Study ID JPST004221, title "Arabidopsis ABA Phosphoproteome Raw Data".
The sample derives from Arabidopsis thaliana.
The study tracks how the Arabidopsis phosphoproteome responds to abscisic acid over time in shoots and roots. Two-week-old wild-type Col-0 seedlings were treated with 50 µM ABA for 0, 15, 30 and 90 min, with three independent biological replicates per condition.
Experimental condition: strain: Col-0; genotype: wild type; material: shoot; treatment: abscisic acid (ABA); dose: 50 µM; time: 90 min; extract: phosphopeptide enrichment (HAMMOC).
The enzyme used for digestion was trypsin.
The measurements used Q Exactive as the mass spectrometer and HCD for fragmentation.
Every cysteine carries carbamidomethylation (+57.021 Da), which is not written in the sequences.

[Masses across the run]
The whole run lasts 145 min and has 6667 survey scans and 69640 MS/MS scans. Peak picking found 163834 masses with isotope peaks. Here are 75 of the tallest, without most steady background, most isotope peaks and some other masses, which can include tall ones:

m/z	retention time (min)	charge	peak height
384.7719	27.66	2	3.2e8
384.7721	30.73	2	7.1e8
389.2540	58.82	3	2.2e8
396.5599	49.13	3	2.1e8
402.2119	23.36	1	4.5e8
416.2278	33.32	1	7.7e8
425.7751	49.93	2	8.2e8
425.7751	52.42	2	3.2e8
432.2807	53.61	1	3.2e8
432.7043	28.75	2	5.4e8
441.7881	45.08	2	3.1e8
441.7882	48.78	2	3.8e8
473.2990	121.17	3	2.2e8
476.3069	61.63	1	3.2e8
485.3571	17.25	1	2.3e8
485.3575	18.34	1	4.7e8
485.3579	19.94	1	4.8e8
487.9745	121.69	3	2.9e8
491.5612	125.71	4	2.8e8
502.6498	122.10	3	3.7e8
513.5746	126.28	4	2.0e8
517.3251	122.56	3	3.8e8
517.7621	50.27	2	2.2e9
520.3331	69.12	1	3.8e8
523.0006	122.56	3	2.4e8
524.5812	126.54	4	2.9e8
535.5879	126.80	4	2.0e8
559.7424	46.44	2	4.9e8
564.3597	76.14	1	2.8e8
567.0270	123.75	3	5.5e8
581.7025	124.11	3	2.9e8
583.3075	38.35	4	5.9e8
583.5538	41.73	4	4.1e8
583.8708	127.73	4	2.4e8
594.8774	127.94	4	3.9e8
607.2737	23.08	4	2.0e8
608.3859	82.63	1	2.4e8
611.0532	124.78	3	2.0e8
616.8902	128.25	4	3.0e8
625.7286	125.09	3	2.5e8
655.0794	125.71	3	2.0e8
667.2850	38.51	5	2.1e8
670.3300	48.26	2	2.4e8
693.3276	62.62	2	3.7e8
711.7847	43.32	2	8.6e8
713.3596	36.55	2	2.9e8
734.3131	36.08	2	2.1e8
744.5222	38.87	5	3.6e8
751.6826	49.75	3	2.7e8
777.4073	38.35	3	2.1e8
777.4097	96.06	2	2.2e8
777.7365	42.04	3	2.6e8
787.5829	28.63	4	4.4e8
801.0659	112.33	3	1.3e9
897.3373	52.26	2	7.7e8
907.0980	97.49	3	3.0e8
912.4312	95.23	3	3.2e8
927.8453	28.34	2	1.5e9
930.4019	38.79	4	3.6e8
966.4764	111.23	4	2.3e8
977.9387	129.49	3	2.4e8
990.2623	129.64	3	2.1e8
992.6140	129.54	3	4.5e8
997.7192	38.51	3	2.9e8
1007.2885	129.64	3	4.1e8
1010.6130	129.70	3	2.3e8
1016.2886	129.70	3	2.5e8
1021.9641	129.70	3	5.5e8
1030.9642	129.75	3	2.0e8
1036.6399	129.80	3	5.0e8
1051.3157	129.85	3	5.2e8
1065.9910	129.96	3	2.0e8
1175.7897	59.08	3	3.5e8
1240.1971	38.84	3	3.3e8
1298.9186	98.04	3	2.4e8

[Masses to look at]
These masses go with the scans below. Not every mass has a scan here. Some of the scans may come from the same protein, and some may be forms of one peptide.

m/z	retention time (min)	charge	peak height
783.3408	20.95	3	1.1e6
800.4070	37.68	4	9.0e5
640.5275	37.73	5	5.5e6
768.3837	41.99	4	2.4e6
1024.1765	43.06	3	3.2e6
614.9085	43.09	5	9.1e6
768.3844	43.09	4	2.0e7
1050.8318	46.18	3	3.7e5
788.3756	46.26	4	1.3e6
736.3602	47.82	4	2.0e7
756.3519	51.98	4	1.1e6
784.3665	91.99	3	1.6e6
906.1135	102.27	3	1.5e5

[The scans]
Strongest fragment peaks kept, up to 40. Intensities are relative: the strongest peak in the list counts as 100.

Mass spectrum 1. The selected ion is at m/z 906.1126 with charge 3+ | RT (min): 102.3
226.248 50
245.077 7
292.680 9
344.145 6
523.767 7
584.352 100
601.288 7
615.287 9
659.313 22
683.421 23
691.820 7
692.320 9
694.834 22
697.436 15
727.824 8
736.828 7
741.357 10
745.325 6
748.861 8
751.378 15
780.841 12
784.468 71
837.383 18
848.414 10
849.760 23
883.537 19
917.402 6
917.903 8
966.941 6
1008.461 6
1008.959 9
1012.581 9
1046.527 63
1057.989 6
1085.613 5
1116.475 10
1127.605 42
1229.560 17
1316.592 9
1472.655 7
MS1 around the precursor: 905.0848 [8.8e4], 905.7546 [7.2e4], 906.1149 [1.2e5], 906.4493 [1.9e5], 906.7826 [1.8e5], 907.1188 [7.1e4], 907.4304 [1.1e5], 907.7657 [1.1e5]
Identified fragments: 584.35 = y6, 292.68 = y6(2+), 683.42 = y7 +V, 784.47 = y8 +T, 883.54 = y9 +V, 1012.58 = y10 +E, 1127.61 = y11 +D, 741.36 = b6, 1116.48 = b9 +TCN, 1229.56 = b10 +I, 615.29 = b10(2+), 1316.59 = b11 +S, 917.40 = b16(2+), 966.94 = b17(2+) +V, 1472.66 = b13-18, 736.83 = b13-18(2+), 1008.46 = b18-18(2+), 1057.99 = b19-18(2+), 245.08 = int(DE), 344.15 = int(VDE), 917.90 = b16(2+) 13C, 1008.96 = b18-18(2+) 13C
ID: ELFDHVTCNISSSVDEVTVPGALAR (90%)
Protein: 65-kDa microtubule-associated protein 1 (MAP65-1, Q9FLP0)

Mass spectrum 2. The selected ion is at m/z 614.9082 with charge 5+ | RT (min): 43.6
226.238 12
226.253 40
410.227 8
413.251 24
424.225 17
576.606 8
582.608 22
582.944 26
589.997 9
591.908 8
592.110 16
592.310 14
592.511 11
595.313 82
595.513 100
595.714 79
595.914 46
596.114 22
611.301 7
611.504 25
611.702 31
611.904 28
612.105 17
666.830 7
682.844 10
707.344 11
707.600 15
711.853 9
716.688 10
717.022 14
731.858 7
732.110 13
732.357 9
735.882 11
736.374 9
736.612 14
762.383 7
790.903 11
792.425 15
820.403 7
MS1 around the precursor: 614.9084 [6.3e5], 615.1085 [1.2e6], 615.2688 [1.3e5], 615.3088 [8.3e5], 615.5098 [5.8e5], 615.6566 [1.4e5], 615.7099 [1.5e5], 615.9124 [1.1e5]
Identified fragments: 413.25 = y8(2+), 790.90 = y14(2+), 424.23 = b7(2+), 666.83 = b11(2+), 595.31 = precursor-98(5+), 611.30 = precursor-18(5+), 611.50 = precursor-17(5+), 595.51 = precursor-98(5+) 13C, 595.71 = precursor-98(5+) 13C2, 595.91 = precursor-98(5+) 13C3, 611.70 = precursor-17(5+) 13C, 611.90 = precursor-17(5+) 13C2, 612.11 = precursor-17(5+) 13C3
ID: KVQEQPHVEQESAFSTRPS[+79.9663]PARPVSAK (35%); else KVQEQPHVEQESAFS[+79.9663]TRPSPARPVSAK (15%); else KVQEQPHVEQESAFST[+79.9663]RPSPARPVSAK (5%); else something else (45%)
Localization is not certain.
Protein: 65-kDa microtubule-associated protein 1 (MAP65-1, Q9FLP0), if the peptide is right

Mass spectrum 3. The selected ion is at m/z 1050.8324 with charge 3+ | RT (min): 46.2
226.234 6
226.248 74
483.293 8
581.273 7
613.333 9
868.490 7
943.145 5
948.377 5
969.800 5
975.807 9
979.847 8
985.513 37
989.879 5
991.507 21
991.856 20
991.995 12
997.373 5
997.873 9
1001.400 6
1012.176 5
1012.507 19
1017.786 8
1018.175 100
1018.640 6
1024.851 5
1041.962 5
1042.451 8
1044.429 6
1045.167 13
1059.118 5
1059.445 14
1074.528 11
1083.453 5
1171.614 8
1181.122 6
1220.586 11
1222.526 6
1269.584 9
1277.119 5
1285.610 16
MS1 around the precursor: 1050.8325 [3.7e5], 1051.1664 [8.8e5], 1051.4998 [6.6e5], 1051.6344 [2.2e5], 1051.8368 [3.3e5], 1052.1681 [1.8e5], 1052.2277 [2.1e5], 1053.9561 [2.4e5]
Identified fragments: 581.27 = y5, 1269.58 = y22(2+), 613.33 = b5, 991.51 = b17(2+), 1285.61 = b22(2+), 483.29 = y5-98, 1220.59 = y22-98(2+), 1074.53 = b19-98(2+), 1277.12 = b22-17(2+), 1018.18 = precursor-98(3+), 1045.17 = precursor-17(3+)
ID: KVQEQPHVEQESAFSTRPS[+79.9663]PARPVS[+79.9663]AK (35%); else KVQEQPHVEQES[+79.9663]AFSTRPSPARPVS[+79.9663]AK (10%); else KVQEQPHVEQESAFS[+79.9663]TRPSPARPVS[+79.9663]AK (10%); else something else (45%)
Localization is not certain.
Protein: 65-kDa microtubule-associated protein 1 (MAP65-1, Q9FLP0), if the peptide is right

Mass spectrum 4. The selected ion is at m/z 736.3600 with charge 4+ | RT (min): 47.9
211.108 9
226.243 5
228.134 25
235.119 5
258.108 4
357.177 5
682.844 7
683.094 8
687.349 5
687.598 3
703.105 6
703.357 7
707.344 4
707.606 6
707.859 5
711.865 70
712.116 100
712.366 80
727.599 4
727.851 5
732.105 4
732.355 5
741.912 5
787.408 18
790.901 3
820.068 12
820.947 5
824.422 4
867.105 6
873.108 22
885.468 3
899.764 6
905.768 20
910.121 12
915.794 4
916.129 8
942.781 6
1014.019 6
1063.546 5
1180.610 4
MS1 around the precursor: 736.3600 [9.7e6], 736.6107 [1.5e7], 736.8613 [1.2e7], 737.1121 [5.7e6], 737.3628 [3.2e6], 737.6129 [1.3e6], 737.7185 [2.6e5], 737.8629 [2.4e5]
Identified fragments: 790.90 = y14(2+), 820.07 = y22(3+), 905.77 = y24(3+) +EQ, 228.13 = b2 +VQ, 357.18 = b3 +E, 741.91 = y14-98(2+), 820.95 = y16-98(2+), 885.47 = y17-98(2+), 1014.02 = y19-98(2+), 1063.55 = y20-98(2+), 1180.61 = y22-98(2+), 211.11 = b2-17, 711.87 = precursor-98(4+), 732.11 = precursor-17(4+), 712.12 = precursor-98(4+) 13C, 712.37 = precursor-98(4+) 13C2, 732.36 = precursor-17(4+) 13C
ID: VQEQPHVEQESAFSTRPS[+79.9663]PARPVSAK (40%); else VQEQPHVEQESAFSTRPSPARPVS[+79.9663]AK (35%); else VQEQPHVEQESAFS[+79.9663]TRPSPARPVSAK (10%); else something else (15%)
Localization is not certain.
Protein: 65-kDa microtubule-associated protein 1 (MAP65-1, Q9FLP0)

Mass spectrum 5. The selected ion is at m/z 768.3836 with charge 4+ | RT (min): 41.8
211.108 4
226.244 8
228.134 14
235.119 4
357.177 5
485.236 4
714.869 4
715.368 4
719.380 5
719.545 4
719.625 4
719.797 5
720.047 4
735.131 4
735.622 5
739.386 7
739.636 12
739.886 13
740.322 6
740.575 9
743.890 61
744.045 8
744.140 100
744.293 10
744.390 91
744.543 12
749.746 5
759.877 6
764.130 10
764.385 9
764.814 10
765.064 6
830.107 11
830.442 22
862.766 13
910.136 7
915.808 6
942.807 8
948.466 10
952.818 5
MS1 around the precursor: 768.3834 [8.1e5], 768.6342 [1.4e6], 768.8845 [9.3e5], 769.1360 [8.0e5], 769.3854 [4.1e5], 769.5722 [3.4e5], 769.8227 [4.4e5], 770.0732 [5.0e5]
Identified fragments: 862.77 = y23(3+), 948.47 = y25(3+) +EQ, 228.13 = b2 +VQ, 357.18 = b3 +E, 485.24 = b4 +Q, 211.11 = b2-17, 743.89 = precursor-98(4+), 764.13 = precursor-17(4+), 744.14 = precursor-98(4+) 13C, 744.39 = precursor-98(4+) 13C2, 764.39 = precursor-17(4+) 13C
ID: VQEQPHVEQESAFSTRPS[+79.9663]PARPVSAKK (25%); else VQEQPHVEQESAFSTRPSPARPVS[+79.9663]AKK (15%); else VQEQPHVEQES[+79.9663]AFSTRPSPARPVSAKK (10%); else VQEQPHVEQESAFS[+79.9663]TRPSPARPVSAKK (5%); else something else (45%)
Localization is not certain.
Protein: 65-kDa microtubule-associated protein 1 (MAP65-1, Q9FLP0), if the peptide is right

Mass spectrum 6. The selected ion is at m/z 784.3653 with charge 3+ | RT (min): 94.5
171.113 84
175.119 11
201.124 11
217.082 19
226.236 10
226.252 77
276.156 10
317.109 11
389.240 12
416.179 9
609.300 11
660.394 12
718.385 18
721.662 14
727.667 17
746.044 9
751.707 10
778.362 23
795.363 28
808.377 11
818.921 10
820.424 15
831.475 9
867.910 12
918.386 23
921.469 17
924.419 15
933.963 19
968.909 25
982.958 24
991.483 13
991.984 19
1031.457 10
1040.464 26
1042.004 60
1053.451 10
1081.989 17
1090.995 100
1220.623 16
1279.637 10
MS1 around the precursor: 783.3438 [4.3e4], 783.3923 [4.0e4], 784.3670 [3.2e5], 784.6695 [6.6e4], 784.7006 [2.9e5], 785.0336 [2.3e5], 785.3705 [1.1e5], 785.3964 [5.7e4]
Identified fragments: 276.16 = y2 +EK, 389.24 = y3 +L, 660.39 = y6 +GTL, 820.42 = y7 +C, 921.47 = y8 +T, 1220.62 = y11 +GEI, 867.91 = y15(2+), 982.96 = y17(2+) +TE, 1040.46 = y18(2+) +D, 1091.00 = y19(2+) +T, 727.67 = y19(3+), 171.11 = b2 +AV, 818.92 = y15-98(2+), 933.96 = y17-98(2+), 991.48 = y18-98(2+), 1031.46 = y18-18(2+), 1042.00 = y19-98(2+), 1081.99 = y19-18(2+), 751.71 = precursor-98(3+), 778.36 = precursor-18(3+), 201.12 = int(VT), 217.08 = int(TD), 991.98 = y18-98(2+) 13C
ID: AVTDTES[+79.9663]PHLGEITCGTLLEK (99%)
Protein: 65-kDa microtubule-associated protein 1 (MAP65-1, Q9FLP0)

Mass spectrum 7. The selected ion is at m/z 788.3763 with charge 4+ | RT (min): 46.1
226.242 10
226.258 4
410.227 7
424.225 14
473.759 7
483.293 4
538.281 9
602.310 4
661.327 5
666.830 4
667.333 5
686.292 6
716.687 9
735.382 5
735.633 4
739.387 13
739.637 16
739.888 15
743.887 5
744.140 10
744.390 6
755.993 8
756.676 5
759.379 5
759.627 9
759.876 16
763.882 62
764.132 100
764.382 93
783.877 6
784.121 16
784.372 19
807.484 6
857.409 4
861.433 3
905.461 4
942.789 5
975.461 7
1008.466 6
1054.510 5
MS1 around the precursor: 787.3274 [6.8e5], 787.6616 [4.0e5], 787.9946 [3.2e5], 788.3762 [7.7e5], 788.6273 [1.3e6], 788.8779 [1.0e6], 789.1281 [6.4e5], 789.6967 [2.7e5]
Identified fragments: 905.46 = y8, 424.23 = b7(2+), 473.76 = b8(2+) +V, 538.28 = b9(2+) +E, 602.31 = b10(2+) +Q, 666.83 = b11(2+) +E, 661.33 = b17(3+), 857.41 = b22(3+), 483.29 = y5-98, 807.48 = y8-98, 763.88 = precursor-98(4+), 783.88 = precursor-18(4+), 784.12 = precursor-17(4+), 667.33 = b11(2+) 13C, 764.13 = precursor-98(4+) 13C, 764.38 = precursor-98(4+) 13C2, 784.37 = precursor-17(4+) 13C
ID: KVQEQPHVEQESAFSTRPS[+79.9663]PARPVS[+79.9663]AK (45%); else KVQEQPHVEQES[+79.9663]AFSTRPSPARPVS[+79.9663]AK (20%); else KVQEQPHVEQESAFS[+79.9663]TRPSPARPVS[+79.9663]AK (15%); else KVQEQPHVEQESAFST[+79.9663]RPSPARPVS[+79.9663]AK (5%)
Localization is not certain.
Protein: 65-kDa microtubule-associated protein 1 (MAP65-1, Q9FLP0)

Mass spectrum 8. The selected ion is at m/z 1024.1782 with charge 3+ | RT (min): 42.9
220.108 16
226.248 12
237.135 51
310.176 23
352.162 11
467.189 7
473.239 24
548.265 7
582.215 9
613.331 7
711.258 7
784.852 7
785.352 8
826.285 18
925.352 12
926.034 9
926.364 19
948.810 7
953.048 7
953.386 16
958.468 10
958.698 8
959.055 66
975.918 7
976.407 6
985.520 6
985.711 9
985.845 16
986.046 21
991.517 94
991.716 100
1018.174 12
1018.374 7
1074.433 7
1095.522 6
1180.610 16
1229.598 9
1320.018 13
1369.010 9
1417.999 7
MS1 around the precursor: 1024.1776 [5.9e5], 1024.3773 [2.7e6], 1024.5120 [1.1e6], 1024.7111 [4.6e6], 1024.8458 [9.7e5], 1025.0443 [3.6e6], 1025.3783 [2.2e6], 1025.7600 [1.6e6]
Identified fragments: 1229.60 = y22(2+), 613.33 = b5, 1180.61 = y22-98(2+), 991.52 = precursor-98(3+), 1018.17 = precursor-18(3+)
ID: KVQEQPHVEQESAFSTRPS[+79.9663]PARPVSAK (20%); else KVQEQPHVEQESAFSTRPSPARPVS[+79.9663]AK (15%); else KVQEQPHVEQESAFS[+79.9663]TRPSPARPVSAK (10%); else KVQEQPHVEQES[+79.9663]AFSTRPSPARPVSAK (10%); else something else (45%)
Localization is not certain.
Protein: 65-kDa microtubule-associated protein 1 (MAP65-1, Q9FLP0), if the peptide is right

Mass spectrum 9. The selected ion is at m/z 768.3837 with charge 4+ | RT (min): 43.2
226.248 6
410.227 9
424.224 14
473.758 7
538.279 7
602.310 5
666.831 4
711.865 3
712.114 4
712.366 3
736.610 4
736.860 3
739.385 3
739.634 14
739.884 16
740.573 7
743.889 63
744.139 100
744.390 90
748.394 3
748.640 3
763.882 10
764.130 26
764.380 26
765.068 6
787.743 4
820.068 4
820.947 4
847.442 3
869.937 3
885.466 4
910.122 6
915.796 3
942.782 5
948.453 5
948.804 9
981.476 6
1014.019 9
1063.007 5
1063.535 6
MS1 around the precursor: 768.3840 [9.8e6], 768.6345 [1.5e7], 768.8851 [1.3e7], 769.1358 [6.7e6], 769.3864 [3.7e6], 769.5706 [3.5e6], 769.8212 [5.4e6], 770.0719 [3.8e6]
Identified fragments: 869.94 = y16(2+), 1063.01 = y19(2+) +EQE, 820.07 = y22(3+) +PHV, 948.45 = y25(3+) +QEQ, 981.48 = y26(3+) +V, 847.44 = b7, 424.22 = b7(2+), 473.76 = b8(2+) +V, 538.28 = b9(2+) +E, 602.31 = b10(2+) +Q, 666.83 = b11(2+) +E, 820.95 = y16-98(2+), 885.47 = y17-98(2+), 1014.02 = y19-98(2+), 736.86 = b13-18(2+), 743.89 = precursor-98(4+), 763.88 = precursor-18(4+), 764.13 = precursor-17(4+), 744.14 = precursor-98(4+) 13C, 744.39 = precursor-98(4+) 13C2, 764.38 = precursor-17(4+) 13C
ID: KVQEQPHVEQESAFSTRPS[+79.9663]PARPVSAK (25%); else KVQEQPHVEQESAFSTRPSPARPVS[+79.9663]AK (25%); else KVQEQPHVEQES[+79.9663]AFSTRPSPARPVSAK (20%); else KVQEQPHVEQESAFS[+79.9663]TRPSPARPVSAK (10%); else something else (20%)
Localization is not certain.
Protein: 65-kDa microtubule-associated protein 1 (MAP65-1, Q9FLP0)

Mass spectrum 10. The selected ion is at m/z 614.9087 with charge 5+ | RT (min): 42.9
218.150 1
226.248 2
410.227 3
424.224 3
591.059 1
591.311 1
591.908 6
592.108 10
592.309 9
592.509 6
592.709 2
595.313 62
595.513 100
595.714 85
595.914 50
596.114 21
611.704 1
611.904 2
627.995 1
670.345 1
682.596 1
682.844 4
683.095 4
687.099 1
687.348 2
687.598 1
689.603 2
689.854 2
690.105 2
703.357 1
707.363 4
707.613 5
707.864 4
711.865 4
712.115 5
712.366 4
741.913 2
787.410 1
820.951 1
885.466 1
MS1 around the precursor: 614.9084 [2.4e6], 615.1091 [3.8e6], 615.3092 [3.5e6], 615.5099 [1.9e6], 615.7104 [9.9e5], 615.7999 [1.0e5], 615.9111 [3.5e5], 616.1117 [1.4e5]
Identified fragments: 218.15 = y2 +AK, 424.22 = b7(2+), 741.91 = y14-98(2+), 820.95 = y16-98(2+), 885.47 = y17-98(2+), 595.31 = precursor-98(5+), 595.51 = precursor-98(5+) 13C, 595.71 = precursor-98(5+) 13C2, 595.91 = precursor-98(5+) 13C3
ID: KVQEQPHVEQESAFSTRPS[+79.9663]PARPVSAK (25%); else KVQEQPHVEQESAFSTRPSPARPVS[+79.9663]AK (15%); else KVQEQPHVEQESAFS[+79.9663]TRPSPARPVSAK (10%); else something else (50%)
Localization is not certain.
Protein: 65-kDa microtubule-associated protein 1 (MAP65-1, Q9FLP0), if the peptide is right

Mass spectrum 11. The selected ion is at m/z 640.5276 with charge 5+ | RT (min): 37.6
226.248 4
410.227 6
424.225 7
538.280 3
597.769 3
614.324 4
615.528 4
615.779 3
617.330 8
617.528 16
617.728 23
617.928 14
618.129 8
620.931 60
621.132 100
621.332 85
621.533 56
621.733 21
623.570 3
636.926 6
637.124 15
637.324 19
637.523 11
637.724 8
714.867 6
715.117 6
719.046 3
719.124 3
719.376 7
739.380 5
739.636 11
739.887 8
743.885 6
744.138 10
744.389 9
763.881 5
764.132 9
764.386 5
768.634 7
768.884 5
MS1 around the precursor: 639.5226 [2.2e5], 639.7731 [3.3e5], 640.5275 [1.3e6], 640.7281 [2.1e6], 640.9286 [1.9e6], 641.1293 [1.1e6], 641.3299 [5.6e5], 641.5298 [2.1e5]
Identified fragments: 424.23 = b7(2+), 538.28 = b9(2+) +VE, 620.93 = precursor-98(5+), 636.93 = precursor-18(5+), 637.12 = precursor-17(5+), 621.13 = precursor-98(5+) 13C, 621.33 = precursor-98(5+) 13C2, 621.53 = precursor-98(5+) 13C3, 637.32 = precursor-17(5+) 13C, 637.52 = precursor-17(5+) 13C2, 637.72 = precursor-17(5+) 13C3
ID: KVQEQPHVEQESAFSTRPS[+79.9663]PARPVSAKK (20%); else KVQEQPHVEQESAFSTRPSPARPVS[+79.9663]AKK (20%); else KVQEQPHVEQES[+79.9663]AFSTRPSPARPVSAKK (10%); else KVQEQPHVEQESAFS[+79.9663]TRPSPARPVSAKK (10%); else something else (40%)
Localization is not certain.
Protein: 65-kDa microtubule-associated protein 1 (MAP65-1, Q9FLP0), if the peptide is right

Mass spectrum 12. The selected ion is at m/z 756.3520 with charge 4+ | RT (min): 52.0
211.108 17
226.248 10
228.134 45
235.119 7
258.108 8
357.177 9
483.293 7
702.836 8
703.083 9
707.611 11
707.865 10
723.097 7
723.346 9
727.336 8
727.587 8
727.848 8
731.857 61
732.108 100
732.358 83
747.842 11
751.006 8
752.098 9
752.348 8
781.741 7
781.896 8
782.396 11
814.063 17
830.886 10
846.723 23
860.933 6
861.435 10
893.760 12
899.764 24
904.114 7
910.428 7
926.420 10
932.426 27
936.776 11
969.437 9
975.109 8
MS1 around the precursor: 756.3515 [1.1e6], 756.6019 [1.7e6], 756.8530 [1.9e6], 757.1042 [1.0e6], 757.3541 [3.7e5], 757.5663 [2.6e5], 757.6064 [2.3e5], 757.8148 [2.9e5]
Identified fragments: 830.89 = y14(2+), 846.72 = y22(3+), 932.43 = y24(3+) +EQ, 975.11 = y25(3+) +Q, 228.13 = b2 +VQ, 357.18 = b3 +E, 483.29 = y5-98, 781.90 = y14-98(2+), 860.93 = y16-98(2+), 211.11 = b2-17, 731.86 = precursor-98(4+), 752.10 = precursor-17(4+), 732.11 = precursor-98(4+) 13C, 732.36 = precursor-98(4+) 13C2, 752.35 = precursor-17(4+) 13C, 782.40 = y14-98(2+) 13C, 861.44 = y16-98(2+) 13C
ID: VQEQPHVEQESAFSTRPS[+79.9663]PARPVS[+79.9663]AK (50%); else VQEQPHVEQESAFS[+79.9663]TRPSPARPVS[+79.9663]AK (20%); else VQEQPHVEQESAFST[+79.9663]RPSPARPVS[+79.9663]AK (10%); else VQEQPHVEQESAFS[+79.9663]TRPS[+79.9663]PARPVSAK (5%); else something else (15%)
Localization is not certain.
Protein: 65-kDa microtubule-associated protein 1 (MAP65-1, Q9FLP0)

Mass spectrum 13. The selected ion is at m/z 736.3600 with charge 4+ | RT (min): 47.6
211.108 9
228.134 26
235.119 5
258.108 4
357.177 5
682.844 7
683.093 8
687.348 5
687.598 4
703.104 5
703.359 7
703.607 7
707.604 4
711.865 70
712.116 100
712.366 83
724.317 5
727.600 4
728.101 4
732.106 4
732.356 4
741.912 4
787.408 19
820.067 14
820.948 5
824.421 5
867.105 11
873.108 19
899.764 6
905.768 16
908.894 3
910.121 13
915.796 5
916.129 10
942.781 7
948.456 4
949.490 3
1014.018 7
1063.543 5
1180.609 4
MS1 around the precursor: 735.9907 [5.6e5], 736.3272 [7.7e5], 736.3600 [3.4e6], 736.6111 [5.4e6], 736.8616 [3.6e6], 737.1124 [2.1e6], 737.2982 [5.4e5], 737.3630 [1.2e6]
Identified fragments: 820.07 = y22(3+), 905.77 = y24(3+) +EQ, 948.46 = y25(3+) +Q, 228.13 = b2 +VQ, 357.18 = b3 +E, 741.91 = y14-98(2+), 820.95 = y16-98(2+), 949.49 = y18-98(2+), 1014.02 = y19-98(2+), 1063.54 = y20-98(2+), 1180.61 = y22-98(2+), 211.11 = b2-17, 711.87 = precursor-98(4+), 732.11 = precursor-17(4+), 712.12 = precursor-98(4+) 13C, 712.37 = precursor-98(4+) 13C2, 732.36 = precursor-17(4+) 13C
ID: VQEQPHVEQESAFSTRPS[+79.9663]PARPVSAK (40%); else VQEQPHVEQESAFSTRPSPARPVS[+79.9663]AK (30%); else VQEQPHVEQESAFS[+79.9663]TRPSPARPVSAK (10%); else something else (20%)
Localization is not certain.
Protein: 65-kDa microtubule-associated protein 1 (MAP65-1, Q9FLP0)

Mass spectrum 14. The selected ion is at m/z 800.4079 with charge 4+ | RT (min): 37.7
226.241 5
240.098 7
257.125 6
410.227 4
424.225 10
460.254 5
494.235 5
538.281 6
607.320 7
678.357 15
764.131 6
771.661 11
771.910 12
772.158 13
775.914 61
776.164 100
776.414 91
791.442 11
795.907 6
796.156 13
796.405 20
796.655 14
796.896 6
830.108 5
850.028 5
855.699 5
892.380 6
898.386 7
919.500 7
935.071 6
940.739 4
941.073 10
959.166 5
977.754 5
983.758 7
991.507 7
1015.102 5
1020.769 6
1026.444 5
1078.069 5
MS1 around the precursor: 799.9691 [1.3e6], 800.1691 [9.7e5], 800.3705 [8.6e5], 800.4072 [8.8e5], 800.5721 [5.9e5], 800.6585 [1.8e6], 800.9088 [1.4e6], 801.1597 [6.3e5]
Identified fragments: 257.13 = y4(2+), 424.23 = b7(2+), 538.28 = b9(2+) +VE, 991.51 = b17(2+), 678.36 = y12-18(2+), 1078.07 = y20-98(2+), 775.91 = precursor-98(4+), 795.91 = precursor-18(4+), 796.16 = precursor-17(4+), 494.24 = int(HVEQ), 776.16 = precursor-98(4+) 13C, 776.41 = precursor-98(4+) 13C2, 796.41 = precursor-17(4+) 13C, 796.66 = precursor-17(4+) 13C2
ID: KVQEQPHVEQESAFSTRPSPARPVS[+79.9663]AKK (20%); else KVQEQPHVEQESAFSTRPS[+79.9663]PARPVSAKK (15%); else KVQEQPHVEQES[+79.9663]AFSTRPSPARPVSAKK (10%); else KVQEQPHVEQESAFS[+79.9663]TRPSPARPVSAKK (10%); else something else (45%)
Localization is not certain.
Protein: 65-kDa microtubule-associated protein 1 (MAP65-1, Q9FLP0), if the peptide is right

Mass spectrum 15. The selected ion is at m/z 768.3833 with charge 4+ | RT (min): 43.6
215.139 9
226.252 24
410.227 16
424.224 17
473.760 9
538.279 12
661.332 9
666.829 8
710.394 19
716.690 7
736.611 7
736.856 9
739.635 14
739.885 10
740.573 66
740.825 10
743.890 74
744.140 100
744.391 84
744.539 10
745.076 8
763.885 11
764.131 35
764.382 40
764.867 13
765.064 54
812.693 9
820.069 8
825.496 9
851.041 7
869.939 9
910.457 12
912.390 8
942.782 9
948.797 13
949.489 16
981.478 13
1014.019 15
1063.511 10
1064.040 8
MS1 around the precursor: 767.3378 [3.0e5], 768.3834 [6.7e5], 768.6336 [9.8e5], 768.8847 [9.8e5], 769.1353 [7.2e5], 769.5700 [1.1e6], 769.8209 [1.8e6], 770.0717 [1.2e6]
Identified fragments: 825.50 = y8, 869.94 = y16(2+), 820.07 = y22(3+), 981.48 = y26(3+), 710.39 = b6, 424.22 = b7(2+) +H, 473.76 = b8(2+) +V, 538.28 = b9(2+) +E, 666.83 = b11(2+) +QE, 661.33 = b17(3+), 949.49 = y18-98(2+), 1014.02 = y19-98(2+), 736.86 = b13-18(2+), 743.89 = precursor-98(4+), 763.89 = precursor-18(4+), 764.13 = precursor-17(4+), 744.14 = precursor-98(4+) 13C, 744.39 = precursor-98(4+) 13C2, 764.38 = precursor-17(4+) 13C
ID: KVQEQPHVEQESAFSTRPS[+79.9663]PARPVSAK (35%); else KVQEQPHVEQES[+79.9663]AFSTRPSPARPVSAK (25%); else KVQEQPHVEQESAFS[+79.9663]TRPSPARPVSAK (20%); else KVQEQPHVEQESAFST[+79.9663]RPSPARPVSAK (5%); else something else (15%)
Localization is not certain.
Protein: 65-kDa microtubule-associated protein 1 (MAP65-1, Q9FLP0)

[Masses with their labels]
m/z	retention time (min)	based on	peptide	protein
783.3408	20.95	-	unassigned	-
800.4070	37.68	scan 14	KVQEQPHVEQESAFSTRPSPARPVS[+79.9663]AKK (only a guess)	MAP65-1, if the peptide is right
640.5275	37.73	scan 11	KVQEQPHVEQESAFSTRPS[+79.9663]PARPVSAKK (only a guess)	MAP65-1, if the peptide is right
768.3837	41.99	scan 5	VQEQPHVEQESAFSTRPS[+79.9663]PARPVSAKK (only a guess)	MAP65-1, if the peptide is right
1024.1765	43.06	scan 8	KVQEQPHVEQESAFSTRPS[+79.9663]PARPVSAK (only a guess)	MAP65-1, if the peptide is right
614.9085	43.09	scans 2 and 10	KVQEQPHVEQESAFSTRPS[+79.9663]PARPVSAK (only a guess)	MAP65-1, if the peptide is right
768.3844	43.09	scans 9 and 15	KVQEQPHVEQESAFSTRPS[+79.9663]PARPVSAK (site uncertain)	MAP65-1
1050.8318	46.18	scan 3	KVQEQPHVEQESAFSTRPS[+79.9663]PARPVS[+79.9663]AK (only a guess)	MAP65-1, if the peptide is right
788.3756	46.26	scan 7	KVQEQPHVEQESAFSTRPS[+79.9663]PARPVS[+79.9663]AK (site uncertain)	MAP65-1
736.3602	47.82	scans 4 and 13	VQEQPHVEQESAFSTRPS[+79.9663]PARPVSAK (site uncertain)	MAP65-1
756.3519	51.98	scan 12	VQEQPHVEQESAFSTRPS[+79.9663]PARPVS[+79.9663]AK (site uncertain)	MAP65-1
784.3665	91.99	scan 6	AVTDTES[+79.9663]PHLGEITCGTLLEK	MAP65-1
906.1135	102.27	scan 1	ELFDHVTCNISSSVDEVTVPGALAR	MAP65-1

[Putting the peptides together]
- Scans 1, 4, 6, 7, 9, 12, 13 and 15: 4 peptides of 65-kDa microtubule-associated protein 1 (MAP65-1, Q9FLP0). These scans cover residues 2-22, 269-293 and 485-511 of its 587 residues. Scans 2, 3, 5, 8, 10, 11 and 14 may belong here too.